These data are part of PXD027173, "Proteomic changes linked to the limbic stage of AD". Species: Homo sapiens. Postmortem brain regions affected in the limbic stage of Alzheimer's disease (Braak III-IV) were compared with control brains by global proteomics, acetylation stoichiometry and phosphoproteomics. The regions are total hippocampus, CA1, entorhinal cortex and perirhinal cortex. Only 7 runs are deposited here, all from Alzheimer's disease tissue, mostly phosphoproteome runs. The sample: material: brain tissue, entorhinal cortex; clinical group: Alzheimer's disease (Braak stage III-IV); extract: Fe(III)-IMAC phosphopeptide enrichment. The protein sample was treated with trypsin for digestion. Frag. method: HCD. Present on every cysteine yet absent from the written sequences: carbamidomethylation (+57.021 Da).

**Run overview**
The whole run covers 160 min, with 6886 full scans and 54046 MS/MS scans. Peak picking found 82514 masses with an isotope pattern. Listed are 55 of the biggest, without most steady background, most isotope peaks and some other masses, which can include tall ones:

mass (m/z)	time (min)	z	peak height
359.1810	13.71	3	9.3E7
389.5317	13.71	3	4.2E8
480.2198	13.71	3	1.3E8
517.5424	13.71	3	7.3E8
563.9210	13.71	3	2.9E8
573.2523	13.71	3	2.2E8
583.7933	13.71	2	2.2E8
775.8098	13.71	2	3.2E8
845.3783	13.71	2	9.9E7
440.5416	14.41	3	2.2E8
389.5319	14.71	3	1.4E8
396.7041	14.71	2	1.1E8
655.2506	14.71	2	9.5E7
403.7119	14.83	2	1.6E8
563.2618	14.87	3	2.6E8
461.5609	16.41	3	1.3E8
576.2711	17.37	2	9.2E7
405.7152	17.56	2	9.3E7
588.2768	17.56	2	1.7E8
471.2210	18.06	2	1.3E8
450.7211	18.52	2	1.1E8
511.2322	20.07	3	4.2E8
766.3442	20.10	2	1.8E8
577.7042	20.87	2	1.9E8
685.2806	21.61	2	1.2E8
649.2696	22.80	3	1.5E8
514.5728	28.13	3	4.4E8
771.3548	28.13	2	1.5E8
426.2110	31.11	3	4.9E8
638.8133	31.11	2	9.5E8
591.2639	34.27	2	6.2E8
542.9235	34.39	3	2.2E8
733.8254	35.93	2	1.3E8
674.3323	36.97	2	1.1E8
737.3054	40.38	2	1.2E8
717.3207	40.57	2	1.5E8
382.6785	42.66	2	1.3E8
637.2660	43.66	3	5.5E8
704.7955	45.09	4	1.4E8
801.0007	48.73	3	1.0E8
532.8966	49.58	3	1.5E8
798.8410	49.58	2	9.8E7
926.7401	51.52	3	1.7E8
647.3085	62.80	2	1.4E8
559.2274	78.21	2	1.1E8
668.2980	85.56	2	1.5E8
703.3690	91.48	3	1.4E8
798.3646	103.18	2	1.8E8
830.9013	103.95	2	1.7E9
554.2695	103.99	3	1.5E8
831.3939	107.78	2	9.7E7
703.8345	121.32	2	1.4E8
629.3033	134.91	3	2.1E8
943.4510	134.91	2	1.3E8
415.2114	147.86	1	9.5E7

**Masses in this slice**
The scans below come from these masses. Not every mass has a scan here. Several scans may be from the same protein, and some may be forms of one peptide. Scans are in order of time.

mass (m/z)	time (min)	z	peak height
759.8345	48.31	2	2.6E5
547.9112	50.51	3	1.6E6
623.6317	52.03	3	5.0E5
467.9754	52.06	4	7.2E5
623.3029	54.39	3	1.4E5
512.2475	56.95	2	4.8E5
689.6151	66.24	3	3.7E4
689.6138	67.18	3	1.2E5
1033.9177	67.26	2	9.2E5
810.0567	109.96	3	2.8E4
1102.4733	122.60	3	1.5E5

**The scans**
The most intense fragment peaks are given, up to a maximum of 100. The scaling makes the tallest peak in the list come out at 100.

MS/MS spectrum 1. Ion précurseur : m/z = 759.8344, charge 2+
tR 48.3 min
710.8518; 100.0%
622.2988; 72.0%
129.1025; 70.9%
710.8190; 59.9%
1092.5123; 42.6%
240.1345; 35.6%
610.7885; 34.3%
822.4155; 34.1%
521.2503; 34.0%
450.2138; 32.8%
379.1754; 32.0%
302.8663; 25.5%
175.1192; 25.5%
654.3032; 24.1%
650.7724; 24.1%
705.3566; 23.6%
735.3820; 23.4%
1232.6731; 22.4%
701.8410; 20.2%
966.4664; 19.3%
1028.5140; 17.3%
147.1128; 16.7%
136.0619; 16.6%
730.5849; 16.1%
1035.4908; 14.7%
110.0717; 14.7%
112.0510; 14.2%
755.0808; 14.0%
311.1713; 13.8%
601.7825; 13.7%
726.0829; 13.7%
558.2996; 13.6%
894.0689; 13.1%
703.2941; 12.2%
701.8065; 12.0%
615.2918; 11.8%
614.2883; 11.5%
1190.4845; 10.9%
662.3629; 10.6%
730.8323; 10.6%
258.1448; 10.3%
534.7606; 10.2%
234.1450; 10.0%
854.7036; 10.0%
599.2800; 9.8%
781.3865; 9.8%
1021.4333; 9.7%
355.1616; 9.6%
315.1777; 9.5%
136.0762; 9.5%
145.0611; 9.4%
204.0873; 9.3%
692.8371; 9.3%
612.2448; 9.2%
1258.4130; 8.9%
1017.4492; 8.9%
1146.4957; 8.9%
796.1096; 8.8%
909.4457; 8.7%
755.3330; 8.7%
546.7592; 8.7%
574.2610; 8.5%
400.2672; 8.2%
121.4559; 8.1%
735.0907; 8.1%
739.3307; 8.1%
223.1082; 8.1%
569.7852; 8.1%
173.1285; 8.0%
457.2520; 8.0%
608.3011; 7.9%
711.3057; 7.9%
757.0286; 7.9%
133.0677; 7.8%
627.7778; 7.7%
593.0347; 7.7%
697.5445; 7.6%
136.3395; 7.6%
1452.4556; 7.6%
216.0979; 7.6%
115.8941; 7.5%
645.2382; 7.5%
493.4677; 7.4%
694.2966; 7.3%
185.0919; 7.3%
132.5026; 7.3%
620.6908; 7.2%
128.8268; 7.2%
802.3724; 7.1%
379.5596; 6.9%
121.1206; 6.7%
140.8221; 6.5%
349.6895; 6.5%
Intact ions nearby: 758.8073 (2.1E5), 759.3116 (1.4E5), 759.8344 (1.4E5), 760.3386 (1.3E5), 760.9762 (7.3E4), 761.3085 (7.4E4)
Interpretation: LSQGS[+79.9663]GSSITAAGM[+15.9949]R
Probability: 0.99
Close rivals: none
From: Ras/Rap GTPase-activating protein SynGAP (SYNGAP1, Q96PV0)
What each peak is:
| m/z | ion |
|---|---|
| 175.1192 | y1 |
| 379.1754 | y3 |
| 450.2138 | y4 |
| 521.2503 | y5 |
| 622.2988 | y6 |
| 735.3820 | y7 |
| 822.4155 | y8 |
| 909.4457 | y9 |
| 966.4664 | y10 |
| 1190.4845 | y12 |
| 703.2941 | y14++ |
| 315.1777 | y3-CH4SO |
| 457.2520 | y5-CH4SO |
| 558.2996 | y6-CH4SO |
| 1035.4908 | y11-H3PO4 |
| 1092.5123 | y12-H3PO4 |
| 546.7592 | y12-H3PO4++ |
| 610.7885 | y13-H3PO4++ |
| 650.7724 | y13-H2O++ |
| 654.3032 | y14-H3PO4++ |
| 311.1713 | b3-H2O |
| 599.2800 | b7-H3PO4 |
| 173.1285 | a2 |
| 710.8518 | prec-H3PO4++ |
| 145.0611 | int. GS |
| 216.0979 | int. SQ |

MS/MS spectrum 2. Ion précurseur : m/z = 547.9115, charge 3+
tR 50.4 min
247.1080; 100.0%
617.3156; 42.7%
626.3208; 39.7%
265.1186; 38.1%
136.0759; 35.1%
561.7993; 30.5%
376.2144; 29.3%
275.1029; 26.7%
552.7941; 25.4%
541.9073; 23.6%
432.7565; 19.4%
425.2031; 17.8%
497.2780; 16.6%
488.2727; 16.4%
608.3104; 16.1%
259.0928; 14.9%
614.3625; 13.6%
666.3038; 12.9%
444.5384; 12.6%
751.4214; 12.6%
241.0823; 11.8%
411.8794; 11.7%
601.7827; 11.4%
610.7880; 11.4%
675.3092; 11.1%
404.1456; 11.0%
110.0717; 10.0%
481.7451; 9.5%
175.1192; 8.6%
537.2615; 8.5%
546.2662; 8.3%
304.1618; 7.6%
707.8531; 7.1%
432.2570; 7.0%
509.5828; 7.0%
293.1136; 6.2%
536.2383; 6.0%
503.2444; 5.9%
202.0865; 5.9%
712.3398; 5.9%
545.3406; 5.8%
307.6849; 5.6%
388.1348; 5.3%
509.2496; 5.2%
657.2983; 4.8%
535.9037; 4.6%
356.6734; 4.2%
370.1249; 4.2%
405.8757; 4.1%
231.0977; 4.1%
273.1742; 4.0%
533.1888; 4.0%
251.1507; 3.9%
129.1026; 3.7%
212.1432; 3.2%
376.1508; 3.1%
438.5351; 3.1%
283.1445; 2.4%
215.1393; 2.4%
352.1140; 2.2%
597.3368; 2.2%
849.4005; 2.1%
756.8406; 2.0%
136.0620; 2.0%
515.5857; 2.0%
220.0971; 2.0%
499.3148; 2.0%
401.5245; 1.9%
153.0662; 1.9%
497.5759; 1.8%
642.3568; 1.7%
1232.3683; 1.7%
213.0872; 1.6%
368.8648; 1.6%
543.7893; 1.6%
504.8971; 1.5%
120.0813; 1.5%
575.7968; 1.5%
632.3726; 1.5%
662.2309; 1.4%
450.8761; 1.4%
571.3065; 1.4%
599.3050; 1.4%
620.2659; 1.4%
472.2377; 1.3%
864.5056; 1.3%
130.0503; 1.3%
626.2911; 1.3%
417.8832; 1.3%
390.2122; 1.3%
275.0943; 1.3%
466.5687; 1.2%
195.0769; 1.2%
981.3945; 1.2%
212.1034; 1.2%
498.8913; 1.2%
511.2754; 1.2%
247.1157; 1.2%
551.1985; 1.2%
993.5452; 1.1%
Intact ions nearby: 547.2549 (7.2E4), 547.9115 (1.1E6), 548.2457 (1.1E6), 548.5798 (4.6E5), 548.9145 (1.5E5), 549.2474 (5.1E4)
Interpretation: EYEEEIHS[+79.9663]LKER
Probability: 0.99
Close rivals: none
From: Ras/Rap GTPase-activating protein SynGAP (SYNGAP1, Q96PV0)
What each peak is:
| m/z | ion |
|---|---|
| 175.1192 | y1 |
| 304.1618 | y2 |
| 432.2570 | y3 |
| 545.3406 | y4 |
| 273.1742 | y4++ |
| 712.3398 | y5 |
| 356.6734 | y5++ |
| 849.4005 | y6 |
| 425.2031 | y6++ |
| 481.7451 | y7++ |
| 546.2662 | y8++ |
| 610.7880 | y9++ |
| 675.3092 | y10++ |
| 756.8406 | y11++ |
| 504.8971 | y11+++ |
| 293.1136 | b2 |
| 551.1985 | b4 |
| 614.3625 | y5-H3PO4 |
| 307.6849 | y5-H3PO4++ |
| 751.4214 | y6-H3PO4 |
| 376.2144 | y6-H3PO4++ |
| 864.5056 | y7-H3PO4 |
| 432.7565 | y7-H3PO4++ |
| 993.5452 | y8-H3PO4 |
| 497.2780 | y8-H3PO4++ |
| 537.2615 | y8-H2O++ |
| 561.7993 | y9-H3PO4++ |
| 601.7827 | y9-H2O++ |
| 626.3208 | y10-H3PO4++ |
| 666.3038 | y10-H2O++ |
| 707.8531 | y11-H3PO4++ |
| 275.1029 | b2-H2O |
| 404.1456 | b3-H2O |
| 533.1888 | b4-H2O |
| 662.2309 | b5-H2O |
| 265.1186 | a2 |
| 541.9073 | prec-H2O+++ |
| 231.0977 | int. EE-CO |
| 241.0823 | int. EE-H2O |
| 251.1507 | int. IH |
| 259.0928 | int. EE |
| 370.1249 | int. EEE-H2O |
| 388.1348 | int. EEE |
| 110.0717 | H immonium |
| 136.0759 | Y immonium |

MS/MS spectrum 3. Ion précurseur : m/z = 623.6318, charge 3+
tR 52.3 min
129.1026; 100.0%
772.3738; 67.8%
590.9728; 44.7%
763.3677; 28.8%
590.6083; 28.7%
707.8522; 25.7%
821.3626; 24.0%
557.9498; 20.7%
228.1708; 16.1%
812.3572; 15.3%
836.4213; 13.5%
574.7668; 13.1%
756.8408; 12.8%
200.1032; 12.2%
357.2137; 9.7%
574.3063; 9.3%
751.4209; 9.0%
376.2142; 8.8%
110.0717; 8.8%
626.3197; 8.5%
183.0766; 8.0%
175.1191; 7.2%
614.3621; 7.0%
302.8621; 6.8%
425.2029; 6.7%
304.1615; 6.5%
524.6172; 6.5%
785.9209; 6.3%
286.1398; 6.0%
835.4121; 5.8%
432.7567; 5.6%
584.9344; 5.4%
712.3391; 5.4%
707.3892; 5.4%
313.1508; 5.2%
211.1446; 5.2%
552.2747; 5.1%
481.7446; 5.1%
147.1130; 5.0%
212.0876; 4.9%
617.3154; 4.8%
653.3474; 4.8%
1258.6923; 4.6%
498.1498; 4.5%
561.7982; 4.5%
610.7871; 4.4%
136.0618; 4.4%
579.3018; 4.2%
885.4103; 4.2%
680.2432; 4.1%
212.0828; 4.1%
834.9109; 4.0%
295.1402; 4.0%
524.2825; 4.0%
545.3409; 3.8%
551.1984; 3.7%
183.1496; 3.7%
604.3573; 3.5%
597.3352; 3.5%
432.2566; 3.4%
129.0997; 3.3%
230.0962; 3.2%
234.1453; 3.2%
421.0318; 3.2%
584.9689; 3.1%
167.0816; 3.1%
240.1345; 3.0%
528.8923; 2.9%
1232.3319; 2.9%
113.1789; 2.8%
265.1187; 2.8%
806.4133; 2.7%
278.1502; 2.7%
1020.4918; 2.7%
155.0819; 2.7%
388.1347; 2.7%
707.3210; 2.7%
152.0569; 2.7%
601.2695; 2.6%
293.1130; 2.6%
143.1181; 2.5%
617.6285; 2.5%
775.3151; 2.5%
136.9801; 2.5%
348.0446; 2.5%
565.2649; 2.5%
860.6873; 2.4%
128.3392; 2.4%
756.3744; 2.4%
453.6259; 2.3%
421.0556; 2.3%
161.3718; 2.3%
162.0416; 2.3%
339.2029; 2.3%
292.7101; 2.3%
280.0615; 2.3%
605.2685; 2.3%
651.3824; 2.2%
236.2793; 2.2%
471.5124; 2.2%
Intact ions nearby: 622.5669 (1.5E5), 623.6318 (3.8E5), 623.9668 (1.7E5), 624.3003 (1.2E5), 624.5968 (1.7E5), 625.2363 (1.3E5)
Relative to scan 2, the neutral mass is about 227.16 Da heavier. The peaks in common include that scan's y2, y3, y4, y5, y6++, y7++, y9++ and y11++.
Interpretation: VKEYEEEIHS[+79.9663]LKER
Probability: 0.99
Close rivals: none
From: Ras/Rap GTPase-activating protein SynGAP (SYNGAP1, Q96PV0)
What each peak is:
| m/z | ion |
|---|---|
| 175.1191 | y1 |
| 304.1615 | y2 |
| 432.2566 | y3 |
| 545.3409 | y4 |
| 712.3391 | y5 |
| 425.2029 | y6++ |
| 481.7446 | y7++ |
| 610.7871 | y9++ |
| 756.8408 | y11++ |
| 821.3626 | y12++ |
| 885.4103 | y13++ |
| 590.6083 | y13+++ |
| 228.1708 | b2 |
| 357.2137 | b3 |
| 1020.4918 | b8 |
| 614.3621 | y5-H3PO4 |
| 751.4209 | y6-H3PO4 |
| 376.2142 | y6-H3PO4++ |
| 432.7567 | y7-H3PO4++ |
| 561.7982 | y9-H3PO4++ |
| 626.3197 | y10-H3PO4++ |
| 707.8522 | y11-H3PO4++ |
| 772.3738 | y12-H3PO4++ |
| 812.3572 | y12-H2O++ |
| 836.4213 | y13-H3PO4++ |
| 211.1446 | b2-NH3 |
| 339.2029 | b3-H2O |
| 590.9728 | prec-H3PO4+++ |
| 617.6285 | prec-H2O+++ |
| 265.1187 | int. EY-CO |
| 293.1130 | int. EY |
| 388.1347 | int. EEE |
| 551.1984 | int. EYEE |
| 110.0717 | H immonium |

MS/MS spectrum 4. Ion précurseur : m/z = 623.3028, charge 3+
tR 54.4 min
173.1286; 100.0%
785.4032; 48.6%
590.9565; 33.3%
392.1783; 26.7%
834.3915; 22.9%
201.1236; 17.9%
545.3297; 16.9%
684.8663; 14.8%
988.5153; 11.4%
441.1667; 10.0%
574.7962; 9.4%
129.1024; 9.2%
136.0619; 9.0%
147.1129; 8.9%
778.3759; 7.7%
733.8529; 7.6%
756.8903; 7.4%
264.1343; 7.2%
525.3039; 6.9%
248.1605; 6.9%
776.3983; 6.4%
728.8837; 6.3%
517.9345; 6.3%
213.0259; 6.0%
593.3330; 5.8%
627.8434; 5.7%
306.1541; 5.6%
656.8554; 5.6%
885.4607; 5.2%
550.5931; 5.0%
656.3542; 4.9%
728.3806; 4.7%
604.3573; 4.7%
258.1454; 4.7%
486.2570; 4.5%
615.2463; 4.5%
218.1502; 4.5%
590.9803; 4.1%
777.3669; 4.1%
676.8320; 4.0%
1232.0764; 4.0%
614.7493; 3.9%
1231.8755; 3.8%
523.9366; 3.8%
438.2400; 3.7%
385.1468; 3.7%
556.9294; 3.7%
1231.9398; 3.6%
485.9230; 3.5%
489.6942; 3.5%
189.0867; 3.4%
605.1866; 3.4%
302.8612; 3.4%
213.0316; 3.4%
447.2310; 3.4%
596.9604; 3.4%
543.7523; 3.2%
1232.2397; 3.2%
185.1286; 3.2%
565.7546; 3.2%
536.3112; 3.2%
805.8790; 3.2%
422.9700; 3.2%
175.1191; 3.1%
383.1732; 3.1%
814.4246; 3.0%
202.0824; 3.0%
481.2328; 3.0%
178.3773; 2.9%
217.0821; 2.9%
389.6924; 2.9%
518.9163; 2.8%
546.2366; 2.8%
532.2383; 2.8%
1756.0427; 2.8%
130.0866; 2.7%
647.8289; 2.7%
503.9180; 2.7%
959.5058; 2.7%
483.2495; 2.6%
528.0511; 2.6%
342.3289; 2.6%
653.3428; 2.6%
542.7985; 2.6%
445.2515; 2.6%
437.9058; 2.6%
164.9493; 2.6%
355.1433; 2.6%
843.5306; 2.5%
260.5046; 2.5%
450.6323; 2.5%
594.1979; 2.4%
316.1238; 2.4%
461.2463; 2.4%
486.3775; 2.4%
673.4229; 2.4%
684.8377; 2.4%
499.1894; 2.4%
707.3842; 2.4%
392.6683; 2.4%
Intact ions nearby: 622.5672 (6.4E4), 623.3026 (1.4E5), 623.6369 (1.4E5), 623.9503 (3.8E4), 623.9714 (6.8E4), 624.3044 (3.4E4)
Interpretation: SIGGSGGS[+79.9663]GGGGGGGLKPSITK
Probability: 0.99
Close rivals: none
From: Ras/Rap GTPase-activating protein SynGAP (SYNGAP1, Q96PV0)
What each peak is:
| m/z | ion |
|---|---|
| 147.1129 | y1 |
| 248.1605 | y2 |
| 545.3297 | y5 |
| 673.4229 | y6 |
| 843.5306 | y8 |
| 536.3112 | y12++ |
| 593.3330 | y14++ |
| 676.8320 | y15++ |
| 733.8529 | y17++ |
| 777.3669 | y18++ |
| 805.8790 | y19++ |
| 834.3915 | y20++ |
| 201.1236 | b2 |
| 258.1454 | b3 |
| 129.1024 | y1-H2O |
| 130.0866 | y1-NH3 |
| 627.8434 | y15-H3PO4++ |
| 656.3542 | y16-H3PO4++ |
| 684.8663 | y17-H3PO4++ |
| 728.3806 | y18-H3PO4++ |
| 756.8903 | y19-H3PO4++ |
| 785.4032 | y20-H3PO4++ |
| 173.1286 | a2 |
| 202.0824 | int. GGS |
| 656.8554 | y16-H3PO4++ isotope |
| 728.8837 | y18-H3PO4++ isotope |

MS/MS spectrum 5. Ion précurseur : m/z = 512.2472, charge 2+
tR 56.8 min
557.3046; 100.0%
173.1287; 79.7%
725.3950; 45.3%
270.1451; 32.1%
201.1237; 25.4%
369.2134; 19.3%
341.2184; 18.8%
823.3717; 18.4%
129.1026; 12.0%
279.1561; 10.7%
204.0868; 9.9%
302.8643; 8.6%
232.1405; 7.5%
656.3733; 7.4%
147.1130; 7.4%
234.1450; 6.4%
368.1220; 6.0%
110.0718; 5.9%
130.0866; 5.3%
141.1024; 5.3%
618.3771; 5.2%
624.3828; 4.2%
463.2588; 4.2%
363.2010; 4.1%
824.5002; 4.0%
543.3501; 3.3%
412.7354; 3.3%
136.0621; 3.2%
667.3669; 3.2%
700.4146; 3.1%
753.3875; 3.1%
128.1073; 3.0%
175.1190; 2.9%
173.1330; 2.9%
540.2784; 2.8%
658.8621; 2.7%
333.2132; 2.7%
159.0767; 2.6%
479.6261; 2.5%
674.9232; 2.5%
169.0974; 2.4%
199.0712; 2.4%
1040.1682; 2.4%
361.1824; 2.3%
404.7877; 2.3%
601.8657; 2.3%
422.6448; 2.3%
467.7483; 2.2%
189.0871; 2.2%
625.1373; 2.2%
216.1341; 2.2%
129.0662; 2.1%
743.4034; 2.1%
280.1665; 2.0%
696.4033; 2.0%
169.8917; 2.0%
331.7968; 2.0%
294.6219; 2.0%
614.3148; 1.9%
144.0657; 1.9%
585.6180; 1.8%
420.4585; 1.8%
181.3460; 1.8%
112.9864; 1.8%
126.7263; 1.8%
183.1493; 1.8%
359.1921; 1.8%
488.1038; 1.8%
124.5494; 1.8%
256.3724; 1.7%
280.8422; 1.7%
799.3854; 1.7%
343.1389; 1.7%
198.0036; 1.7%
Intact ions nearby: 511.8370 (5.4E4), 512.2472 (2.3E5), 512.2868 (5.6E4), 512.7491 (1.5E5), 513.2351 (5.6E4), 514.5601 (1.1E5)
Interpretation: TVS[+79.9663]VPVEGR
Probability: 0.99
Close rivals: none
From: Ras/Rap GTPase-activating protein SynGAP (SYNGAP1, Q96PV0)
What each peak is:
| m/z | ion |
|---|---|
| 175.1190 | y1 |
| 232.1405 | y2 |
| 361.1824 | y3 |
| 557.3046 | y5 |
| 279.1561 | y5++ |
| 656.3733 | y6 |
| 823.3717 | y7 |
| 201.1237 | b2 |
| 368.1220 | b3 |
| 540.2784 | y5-NH3 |
| 725.3950 | y7-H3PO4 |
| 363.2010 | y7-H3PO4++ |
| 412.7354 | y8-H3PO4++ |
| 270.1451 | b3-H3PO4 |
| 369.2134 | b4-H3PO4 |
| 173.1287 | a2 |
| 463.2588 | prec-H3PO4++ |

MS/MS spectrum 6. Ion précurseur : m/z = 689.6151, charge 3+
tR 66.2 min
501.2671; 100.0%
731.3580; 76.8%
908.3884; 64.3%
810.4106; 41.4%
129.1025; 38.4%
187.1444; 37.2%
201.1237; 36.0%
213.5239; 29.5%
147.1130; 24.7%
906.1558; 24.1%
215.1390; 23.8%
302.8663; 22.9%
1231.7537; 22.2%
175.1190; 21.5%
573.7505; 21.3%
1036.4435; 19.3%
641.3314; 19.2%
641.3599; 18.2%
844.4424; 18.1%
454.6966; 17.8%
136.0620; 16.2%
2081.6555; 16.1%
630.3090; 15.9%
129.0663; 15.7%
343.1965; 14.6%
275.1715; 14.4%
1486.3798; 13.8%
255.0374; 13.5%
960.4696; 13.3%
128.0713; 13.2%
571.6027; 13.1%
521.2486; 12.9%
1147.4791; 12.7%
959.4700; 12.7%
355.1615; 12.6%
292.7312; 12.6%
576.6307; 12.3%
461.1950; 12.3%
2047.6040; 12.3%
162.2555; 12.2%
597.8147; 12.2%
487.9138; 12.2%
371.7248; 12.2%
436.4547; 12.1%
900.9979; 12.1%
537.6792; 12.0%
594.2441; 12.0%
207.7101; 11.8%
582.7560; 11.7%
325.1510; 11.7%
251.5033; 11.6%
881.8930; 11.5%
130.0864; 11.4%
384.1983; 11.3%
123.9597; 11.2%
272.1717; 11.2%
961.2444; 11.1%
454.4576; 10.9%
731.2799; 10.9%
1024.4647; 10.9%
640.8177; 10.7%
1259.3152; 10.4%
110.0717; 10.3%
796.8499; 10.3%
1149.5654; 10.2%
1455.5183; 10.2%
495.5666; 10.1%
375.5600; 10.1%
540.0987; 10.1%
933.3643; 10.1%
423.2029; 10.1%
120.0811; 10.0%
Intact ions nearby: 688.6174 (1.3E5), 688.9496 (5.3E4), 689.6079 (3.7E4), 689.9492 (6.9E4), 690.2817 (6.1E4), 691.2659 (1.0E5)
Interpretation: SS[+79.9663]PAYCTSSSDITEPEQK
Probability: 0.65
Close rivals: S[+79.9663]SPAYCTSSSDITEPEQK [0.15]; SSPAYCTS[+79.9663]SSDITEPEQK [0.05]
Localization is not certain.
From: Ras/Rap GTPase-activating protein SynGAP (SYNGAP1, Q96PV0)
What each peak is for the leading candidate:
| m/z | ion |
|---|---|
| 147.1130 | y1 |
| 275.1715 | y2 |
| 501.2671 | y4 |
| 630.3090 | y5 |
| 731.3580 | y6 |
| 844.4424 | y7 |
| 959.4700 | y8 |
| 255.0374 | b2 |
| 129.1025 | y1-H2O |
| 130.0864 | y1-NH3 |
| 325.1510 | b4-H3PO4 |
| 355.1615 | int. PEQ |
| 960.4696 | y8 isotope |

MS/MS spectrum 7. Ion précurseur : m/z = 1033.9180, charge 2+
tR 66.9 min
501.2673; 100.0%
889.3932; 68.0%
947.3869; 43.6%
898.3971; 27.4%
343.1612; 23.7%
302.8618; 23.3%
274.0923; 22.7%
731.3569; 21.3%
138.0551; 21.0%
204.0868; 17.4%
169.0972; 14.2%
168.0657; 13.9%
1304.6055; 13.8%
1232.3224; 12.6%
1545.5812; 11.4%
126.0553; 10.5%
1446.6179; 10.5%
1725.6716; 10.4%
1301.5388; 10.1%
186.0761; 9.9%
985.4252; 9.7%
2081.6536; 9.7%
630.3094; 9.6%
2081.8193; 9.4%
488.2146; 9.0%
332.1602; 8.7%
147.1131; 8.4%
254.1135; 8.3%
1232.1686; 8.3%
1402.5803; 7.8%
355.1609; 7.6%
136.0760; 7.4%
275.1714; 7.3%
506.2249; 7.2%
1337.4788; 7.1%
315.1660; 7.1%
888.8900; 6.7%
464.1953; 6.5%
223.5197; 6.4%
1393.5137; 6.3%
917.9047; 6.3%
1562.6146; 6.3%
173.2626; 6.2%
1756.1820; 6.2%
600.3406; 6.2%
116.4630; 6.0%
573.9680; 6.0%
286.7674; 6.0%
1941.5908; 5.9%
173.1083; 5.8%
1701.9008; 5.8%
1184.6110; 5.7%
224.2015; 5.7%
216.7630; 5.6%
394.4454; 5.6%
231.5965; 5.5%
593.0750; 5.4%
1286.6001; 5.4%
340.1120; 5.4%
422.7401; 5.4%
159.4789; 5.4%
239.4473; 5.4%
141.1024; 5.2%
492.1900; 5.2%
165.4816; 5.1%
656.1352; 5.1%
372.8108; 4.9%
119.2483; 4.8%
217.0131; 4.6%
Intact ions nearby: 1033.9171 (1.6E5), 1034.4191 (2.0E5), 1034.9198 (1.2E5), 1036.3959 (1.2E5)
Interpretation: SSPAYCTS[+79.9663]SSDITEPEQK
Probability: 0.30
Close rivals: SSPAYCTSSS[+79.9663]DITEPEQK [0.25]; SSPAYCTSS[+79.9663]SDITEPEQK [0.20]; SSPAYCT[+79.9663]SSSDITEPEQK [0.10]
Localization is not certain.
From: Ras/Rap GTPase-activating protein SynGAP (SYNGAP1, Q96PV0)
What each peak is for the leading candidate:
| m/z | ion |
|---|---|
| 147.1131 | y1 |
| 275.1714 | y2 |
| 501.2673 | y4 |
| 630.3094 | y5 |
| 731.3569 | y6 |
| 343.1612 | b4 |
| 506.2249 | b5 |
| 254.1135 | b3-H2O |
| 488.2146 | b5-H2O |
| 315.1660 | a4 |
| 332.1602 | int. PAY |
| 355.1609 | int. PEQ |
| 492.1900 | int. PAYC |
| 136.0760 | Y immonium |

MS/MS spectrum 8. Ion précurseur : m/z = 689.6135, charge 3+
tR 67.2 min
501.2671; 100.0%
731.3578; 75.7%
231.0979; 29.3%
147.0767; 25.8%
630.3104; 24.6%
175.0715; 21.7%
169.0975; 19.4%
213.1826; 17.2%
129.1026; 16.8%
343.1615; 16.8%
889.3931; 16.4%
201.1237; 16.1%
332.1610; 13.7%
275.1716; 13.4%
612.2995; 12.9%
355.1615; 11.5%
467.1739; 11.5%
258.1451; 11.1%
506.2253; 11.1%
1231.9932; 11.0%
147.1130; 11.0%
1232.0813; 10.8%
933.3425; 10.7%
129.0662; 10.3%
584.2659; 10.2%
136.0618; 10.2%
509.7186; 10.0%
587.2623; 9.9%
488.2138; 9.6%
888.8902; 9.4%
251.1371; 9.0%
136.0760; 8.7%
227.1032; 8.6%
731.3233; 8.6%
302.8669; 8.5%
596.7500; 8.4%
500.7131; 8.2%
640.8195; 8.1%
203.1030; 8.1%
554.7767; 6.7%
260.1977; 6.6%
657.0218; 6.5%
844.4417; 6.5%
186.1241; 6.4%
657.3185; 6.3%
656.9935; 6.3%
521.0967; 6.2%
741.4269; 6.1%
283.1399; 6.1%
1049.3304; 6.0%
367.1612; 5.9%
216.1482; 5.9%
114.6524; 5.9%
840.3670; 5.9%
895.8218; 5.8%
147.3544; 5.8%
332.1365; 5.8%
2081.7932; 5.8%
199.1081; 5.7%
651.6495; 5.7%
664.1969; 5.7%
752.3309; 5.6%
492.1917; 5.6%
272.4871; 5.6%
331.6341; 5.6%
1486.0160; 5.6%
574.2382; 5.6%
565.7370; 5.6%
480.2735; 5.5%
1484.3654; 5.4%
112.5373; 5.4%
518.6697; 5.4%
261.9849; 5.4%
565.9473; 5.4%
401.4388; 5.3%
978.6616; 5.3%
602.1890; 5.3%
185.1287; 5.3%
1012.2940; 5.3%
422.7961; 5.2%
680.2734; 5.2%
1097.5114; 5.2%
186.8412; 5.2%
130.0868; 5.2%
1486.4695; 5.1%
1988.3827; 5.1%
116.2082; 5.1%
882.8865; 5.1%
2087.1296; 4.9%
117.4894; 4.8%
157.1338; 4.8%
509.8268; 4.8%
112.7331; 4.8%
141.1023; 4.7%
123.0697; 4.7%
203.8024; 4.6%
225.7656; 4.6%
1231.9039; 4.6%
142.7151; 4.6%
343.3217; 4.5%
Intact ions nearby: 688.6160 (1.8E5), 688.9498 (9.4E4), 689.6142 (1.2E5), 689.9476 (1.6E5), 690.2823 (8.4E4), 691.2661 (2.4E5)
Interpretation: SSPAYCTS[+79.9663]SSDITEPEQK
Probability: 0.30
Close rivals: SSPAYCTSS[+79.9663]SDITEPEQK [0.30]; SSPAYCTSSS[+79.9663]DITEPEQK [0.20]; SSPAYCT[+79.9663]SSSDITEPEQK [0.15]
Localization is not certain.
From: Ras/Rap GTPase-activating protein SynGAP (SYNGAP1, Q96PV0)
What each peak is for the leading candidate:
| m/z | ion |
|---|---|
| 147.1130 | y1 |
| 275.1716 | y2 |
| 501.2671 | y4 |
| 251.1371 | y4++ |
| 630.3104 | y5 |
| 731.3578 | y6 |
| 844.4417 | y7 |
| 175.0715 | b2 |
| 343.1615 | b4 |
| 506.2253 | b5 |
| 129.1026 | y1-H2O |
| 130.0868 | y1-NH3 |
| 258.1451 | y2-NH3 |
| 612.2995 | y5-H2O |
| 488.2138 | b5-H2O |
| 147.0767 | a2 |
| 332.1610 | int. PAY |
| 355.1615 | int. PEQ |
| 492.1917 | int. PAYC |
| 136.0760 | Y immonium |

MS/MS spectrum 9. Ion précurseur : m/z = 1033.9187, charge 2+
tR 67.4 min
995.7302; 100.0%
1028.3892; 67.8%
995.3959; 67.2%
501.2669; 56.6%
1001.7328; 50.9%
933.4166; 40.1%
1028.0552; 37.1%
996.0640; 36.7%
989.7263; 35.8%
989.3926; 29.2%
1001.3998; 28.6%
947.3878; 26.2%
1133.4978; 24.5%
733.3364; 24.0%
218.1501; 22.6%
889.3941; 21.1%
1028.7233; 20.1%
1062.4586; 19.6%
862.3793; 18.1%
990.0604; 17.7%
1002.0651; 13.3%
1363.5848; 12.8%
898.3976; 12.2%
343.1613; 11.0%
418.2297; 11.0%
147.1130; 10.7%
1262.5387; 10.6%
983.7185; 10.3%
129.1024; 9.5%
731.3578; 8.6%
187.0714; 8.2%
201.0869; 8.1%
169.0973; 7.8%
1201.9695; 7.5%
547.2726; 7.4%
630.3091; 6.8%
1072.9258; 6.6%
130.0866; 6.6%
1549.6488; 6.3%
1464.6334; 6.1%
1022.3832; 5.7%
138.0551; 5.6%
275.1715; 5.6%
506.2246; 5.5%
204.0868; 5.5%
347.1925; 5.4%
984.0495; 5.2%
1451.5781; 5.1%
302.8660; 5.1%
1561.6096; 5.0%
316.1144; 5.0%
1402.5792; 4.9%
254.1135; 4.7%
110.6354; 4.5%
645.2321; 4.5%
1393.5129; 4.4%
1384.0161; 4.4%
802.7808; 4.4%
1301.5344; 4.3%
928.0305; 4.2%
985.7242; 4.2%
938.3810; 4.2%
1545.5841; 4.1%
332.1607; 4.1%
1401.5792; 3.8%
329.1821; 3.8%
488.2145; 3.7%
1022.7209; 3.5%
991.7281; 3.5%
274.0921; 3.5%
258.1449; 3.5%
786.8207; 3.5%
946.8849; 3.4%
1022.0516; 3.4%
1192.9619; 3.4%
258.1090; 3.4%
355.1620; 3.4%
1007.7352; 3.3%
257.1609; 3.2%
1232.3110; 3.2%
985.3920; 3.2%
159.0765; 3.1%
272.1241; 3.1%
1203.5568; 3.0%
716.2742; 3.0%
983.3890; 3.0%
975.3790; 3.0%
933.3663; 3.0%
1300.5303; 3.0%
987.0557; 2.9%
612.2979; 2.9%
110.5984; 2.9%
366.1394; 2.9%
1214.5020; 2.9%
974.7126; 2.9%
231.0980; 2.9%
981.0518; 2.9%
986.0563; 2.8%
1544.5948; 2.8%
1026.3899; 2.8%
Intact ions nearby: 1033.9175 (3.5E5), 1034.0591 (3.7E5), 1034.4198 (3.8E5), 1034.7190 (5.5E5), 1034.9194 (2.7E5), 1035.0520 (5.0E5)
Interpretation: SSPAYCTS[+79.9663]SSDITEPEQK
Probability: 0.40
Close rivals: SSPAYCTSS[+79.9663]SDITEPEQK [0.25]; SSPAYCTSSS[+79.9663]DITEPEQK [0.20]
Localization is not certain.
From: Ras/Rap GTPase-activating protein SynGAP (SYNGAP1, Q96PV0)
What each peak is for the leading candidate:
| m/z | ion |
|---|---|
| 147.1130 | y1 |
| 275.1715 | y2 |
| 501.2669 | y4 |
| 630.3091 | y5 |
| 731.3578 | y6 |
| 1300.5303 | y11 |
| 1401.5792 | y12 |
| 1561.6096 | y13 |
| 946.8849 | y16++ |
| 272.1241 | b3 |
| 343.1613 | b4 |
| 506.2246 | b5 |
| 129.1024 | y1-H2O |
| 130.0866 | y1-NH3 |
| 257.1609 | y2-H2O |
| 258.1449 | y2-NH3 |
| 612.2979 | y5-H2O |
| 1544.5948 | y13-NH3 |
| 254.1135 | b3-H2O |
| 488.2145 | b5-H2O |
| 1301.5344 | y11 isotope |
| 1402.5792 | y12 isotope |

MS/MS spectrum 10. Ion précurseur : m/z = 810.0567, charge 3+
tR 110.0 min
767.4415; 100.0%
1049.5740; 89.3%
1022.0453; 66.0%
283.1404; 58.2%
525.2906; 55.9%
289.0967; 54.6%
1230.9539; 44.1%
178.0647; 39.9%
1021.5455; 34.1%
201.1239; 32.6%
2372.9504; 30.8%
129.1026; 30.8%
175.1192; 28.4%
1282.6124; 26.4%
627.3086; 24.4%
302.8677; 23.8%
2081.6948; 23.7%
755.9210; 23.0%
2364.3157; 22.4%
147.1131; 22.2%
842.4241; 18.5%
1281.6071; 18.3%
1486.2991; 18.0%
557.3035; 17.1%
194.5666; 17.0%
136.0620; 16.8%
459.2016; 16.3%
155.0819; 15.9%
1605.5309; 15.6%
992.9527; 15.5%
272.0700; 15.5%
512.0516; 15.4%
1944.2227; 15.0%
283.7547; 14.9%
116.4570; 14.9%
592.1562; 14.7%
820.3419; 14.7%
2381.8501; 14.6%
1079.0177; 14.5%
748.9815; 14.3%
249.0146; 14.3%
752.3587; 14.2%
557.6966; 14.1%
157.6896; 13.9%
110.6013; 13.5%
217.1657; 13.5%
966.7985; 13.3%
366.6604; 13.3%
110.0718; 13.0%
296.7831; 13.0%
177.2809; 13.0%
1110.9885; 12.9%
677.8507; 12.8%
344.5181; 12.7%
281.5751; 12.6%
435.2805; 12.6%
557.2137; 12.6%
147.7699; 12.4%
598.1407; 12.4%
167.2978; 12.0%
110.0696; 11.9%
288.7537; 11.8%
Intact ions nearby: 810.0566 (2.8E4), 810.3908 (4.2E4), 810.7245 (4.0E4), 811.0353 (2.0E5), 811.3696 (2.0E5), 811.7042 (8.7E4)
Interpretation: CQPGGGPPS[+79.9663]PPPGIPGQPLPSPTR
Probability: 0.90
Close rivals: none
From: Semaphorin-4C (SEMA4C, Q9C0C4)
What each peak is:
| m/z | ion |
|---|---|
| 175.1192 | y1 |
| 557.3035 | y5 |
| 767.4415 | y7 |
| 1049.5740 | y10 |
| 525.2906 | y10++ |
| 755.9210 | y15++ |
| 289.0967 | b2 |
| 557.2137 | b6 |
| 1021.5455 | y22-H3PO4++ |
| 272.0700 | b2-NH3 |
| 820.3419 | b9-H3PO4 |
| 1281.6071 | b14-H3PO4 |
| 283.1404 | int. QPG |
| 1022.0453 | y22-H3PO4++ isotope |
| 1282.6124 | b14-H3PO4 isotope |

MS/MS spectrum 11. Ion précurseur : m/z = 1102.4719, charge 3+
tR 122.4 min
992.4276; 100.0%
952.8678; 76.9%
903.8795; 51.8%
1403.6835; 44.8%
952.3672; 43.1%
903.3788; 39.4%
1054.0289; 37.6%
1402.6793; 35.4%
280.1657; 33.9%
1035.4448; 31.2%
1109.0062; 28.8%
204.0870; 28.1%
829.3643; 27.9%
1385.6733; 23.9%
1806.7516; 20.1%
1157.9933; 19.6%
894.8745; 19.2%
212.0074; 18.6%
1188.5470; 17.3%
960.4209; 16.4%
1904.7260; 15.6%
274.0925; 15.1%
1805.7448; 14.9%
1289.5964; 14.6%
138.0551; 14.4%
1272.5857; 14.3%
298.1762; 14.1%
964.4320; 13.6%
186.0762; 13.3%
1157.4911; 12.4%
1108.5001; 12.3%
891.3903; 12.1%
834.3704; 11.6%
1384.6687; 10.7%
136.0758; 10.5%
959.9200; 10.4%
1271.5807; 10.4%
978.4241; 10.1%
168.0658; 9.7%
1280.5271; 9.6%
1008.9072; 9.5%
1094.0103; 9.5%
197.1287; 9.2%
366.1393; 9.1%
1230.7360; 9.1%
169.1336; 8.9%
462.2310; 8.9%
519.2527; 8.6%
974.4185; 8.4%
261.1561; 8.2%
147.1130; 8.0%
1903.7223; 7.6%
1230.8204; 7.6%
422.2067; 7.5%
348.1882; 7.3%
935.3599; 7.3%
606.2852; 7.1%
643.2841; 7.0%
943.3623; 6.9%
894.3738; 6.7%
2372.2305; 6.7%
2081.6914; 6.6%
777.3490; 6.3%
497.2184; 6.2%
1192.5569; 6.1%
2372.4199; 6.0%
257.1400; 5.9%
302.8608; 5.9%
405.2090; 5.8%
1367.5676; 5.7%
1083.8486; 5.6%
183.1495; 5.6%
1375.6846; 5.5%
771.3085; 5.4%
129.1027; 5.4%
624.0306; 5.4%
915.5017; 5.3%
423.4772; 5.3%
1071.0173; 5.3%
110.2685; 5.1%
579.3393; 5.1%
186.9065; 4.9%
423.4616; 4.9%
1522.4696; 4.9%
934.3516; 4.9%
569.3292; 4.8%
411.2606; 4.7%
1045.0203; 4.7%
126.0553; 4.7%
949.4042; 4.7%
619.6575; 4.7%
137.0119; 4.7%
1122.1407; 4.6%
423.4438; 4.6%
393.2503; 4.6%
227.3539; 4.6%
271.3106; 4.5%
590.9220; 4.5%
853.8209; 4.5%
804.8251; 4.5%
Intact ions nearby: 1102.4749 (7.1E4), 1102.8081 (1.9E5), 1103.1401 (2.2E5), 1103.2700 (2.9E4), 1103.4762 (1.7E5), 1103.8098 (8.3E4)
Interpretation: HFTEQWYPVTLPTGS[+79.9663]GGSGGMGSGGGGGSGGGSGGK
Probability: 0.75
Close rivals: HFTEQWYPVTLPTGSGGS[+79.9663]GGMGSGGGGGSGGGSGGK [0.15]; HFTEQWYPVTLPT[+79.9663]GSGGSGGMGSGGGGGSGGGSGGK [0.10]
Localization is not certain.
From: Ras/Rap GTPase-activating protein SynGAP (SYNGAP1, Q96PV0)
What each peak is for the leading candidate:
| m/z | ion |
|---|---|
| 147.1130 | y1 |
| 261.1561 | y3 |
| 348.1882 | y4 |
| 405.2090 | y5 |
| 462.2310 | y6 |
| 519.2527 | y7 |
| 606.2852 | y8 |
| 777.3490 | y11 |
| 834.3704 | y12 |
| 891.3903 | y13 |
| 978.4241 | y14 |
| 1035.4448 | y15 |
| 1280.5271 | y18 |
| 1367.5676 | y19 |
| 1903.7223 | y25 |
| 952.3672 | y25++ |
| 1008.9072 | y26++ |
| 1157.4911 | y29++ |
| 643.2841 | b5 |
| 829.3643 | b6 |
| 992.4276 | b7 |
| 1188.5470 | b9 |
| 1289.5964 | b10 |
| 1402.6793 | b11 |
| 129.1027 | y1-H2O |
| 960.4209 | y14-H2O |
| 1805.7448 | y25-H3PO4 |
| 903.3788 | y25-H3PO4++ |
| 943.3623 | y25-H2O++ |
| 959.9200 | y26-H3PO4++ |
| 1108.5001 | y29-H3PO4++ |
| 497.2184 | b4-H2O |
| 974.4185 | b7-H2O |
| 1271.5807 | b10-H2O |
| 1384.6687 | b11-H2O |
| 257.1400 | a2 |
| 964.4320 | a7 |
| 169.1336 | int. PV-CO |
| 197.1287 | int. PV |
| 280.1657 | int. PVT-H2O |
| 298.1762 | int. PVT |
| 411.2606 | int. PVTL |
| 136.0758 | Y immonium |
| 903.8795 | y25-H3PO4++ isotope |
| 952.8678 | y25++ isotope |
| 1109.0062 | y29-H3PO4++ isotope |
| 1157.9933 | y29++ isotope |
| 1272.5857 | b10-H2O isotope |
| 1403.6835 | b11 isotope |
| 1806.7516 | y25-H3PO4 isotope |
| 1904.7260 | y25 isotope |

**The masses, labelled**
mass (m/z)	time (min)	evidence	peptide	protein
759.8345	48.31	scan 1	LSQGS[+79.9663]GSSITAAGM[+15.9949]R	SYNGAP1
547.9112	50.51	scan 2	EYEEEIHS[+79.9663]LKER	SYNGAP1
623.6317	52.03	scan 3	VKEYEEEIHS[+79.9663]LKER	SYNGAP1
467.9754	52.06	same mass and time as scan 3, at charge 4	VKEYEEEIHS[+79.9663]LKER	SYNGAP1
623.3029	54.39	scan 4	SIGGSGGS[+79.9663]GGGGGGGLKPSITK	SYNGAP1
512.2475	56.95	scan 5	TVS[+79.9663]VPVEGR	SYNGAP1
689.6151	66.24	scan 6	SS[+79.9663]PAYCTSSSDITEPEQK (site uncertain)	SYNGAP1
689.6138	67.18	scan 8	SSPAYCTS[+79.9663]SSDITEPEQK (site uncertain)	SYNGAP1
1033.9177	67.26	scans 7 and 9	SSPAYCTS[+79.9663]SSDITEPEQK (site uncertain)	SYNGAP1
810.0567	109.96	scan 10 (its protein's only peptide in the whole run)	CQPGGGPPS[+79.9663]PPPGIPGQPLPSPTR	SEMA4C (rests on one peptide)
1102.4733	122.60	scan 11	HFTEQWYPVTLPTGS[+79.9663]GGSGGMGSGGGGGSGGGSGGK (site uncertain)	SYNGAP1

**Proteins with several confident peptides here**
- Scans 1, 2, 3, 4, 5, 6, 7, 8, 9 and 11: 7 peptides of Ras/Rap GTPase-activating protein SynGAP (SYNGAP1, Q96PV0). These scans cover residues 85-93, 357-392, 816-833, 891-905, 1114-1135 and 1195-1208 of its 1343 residues.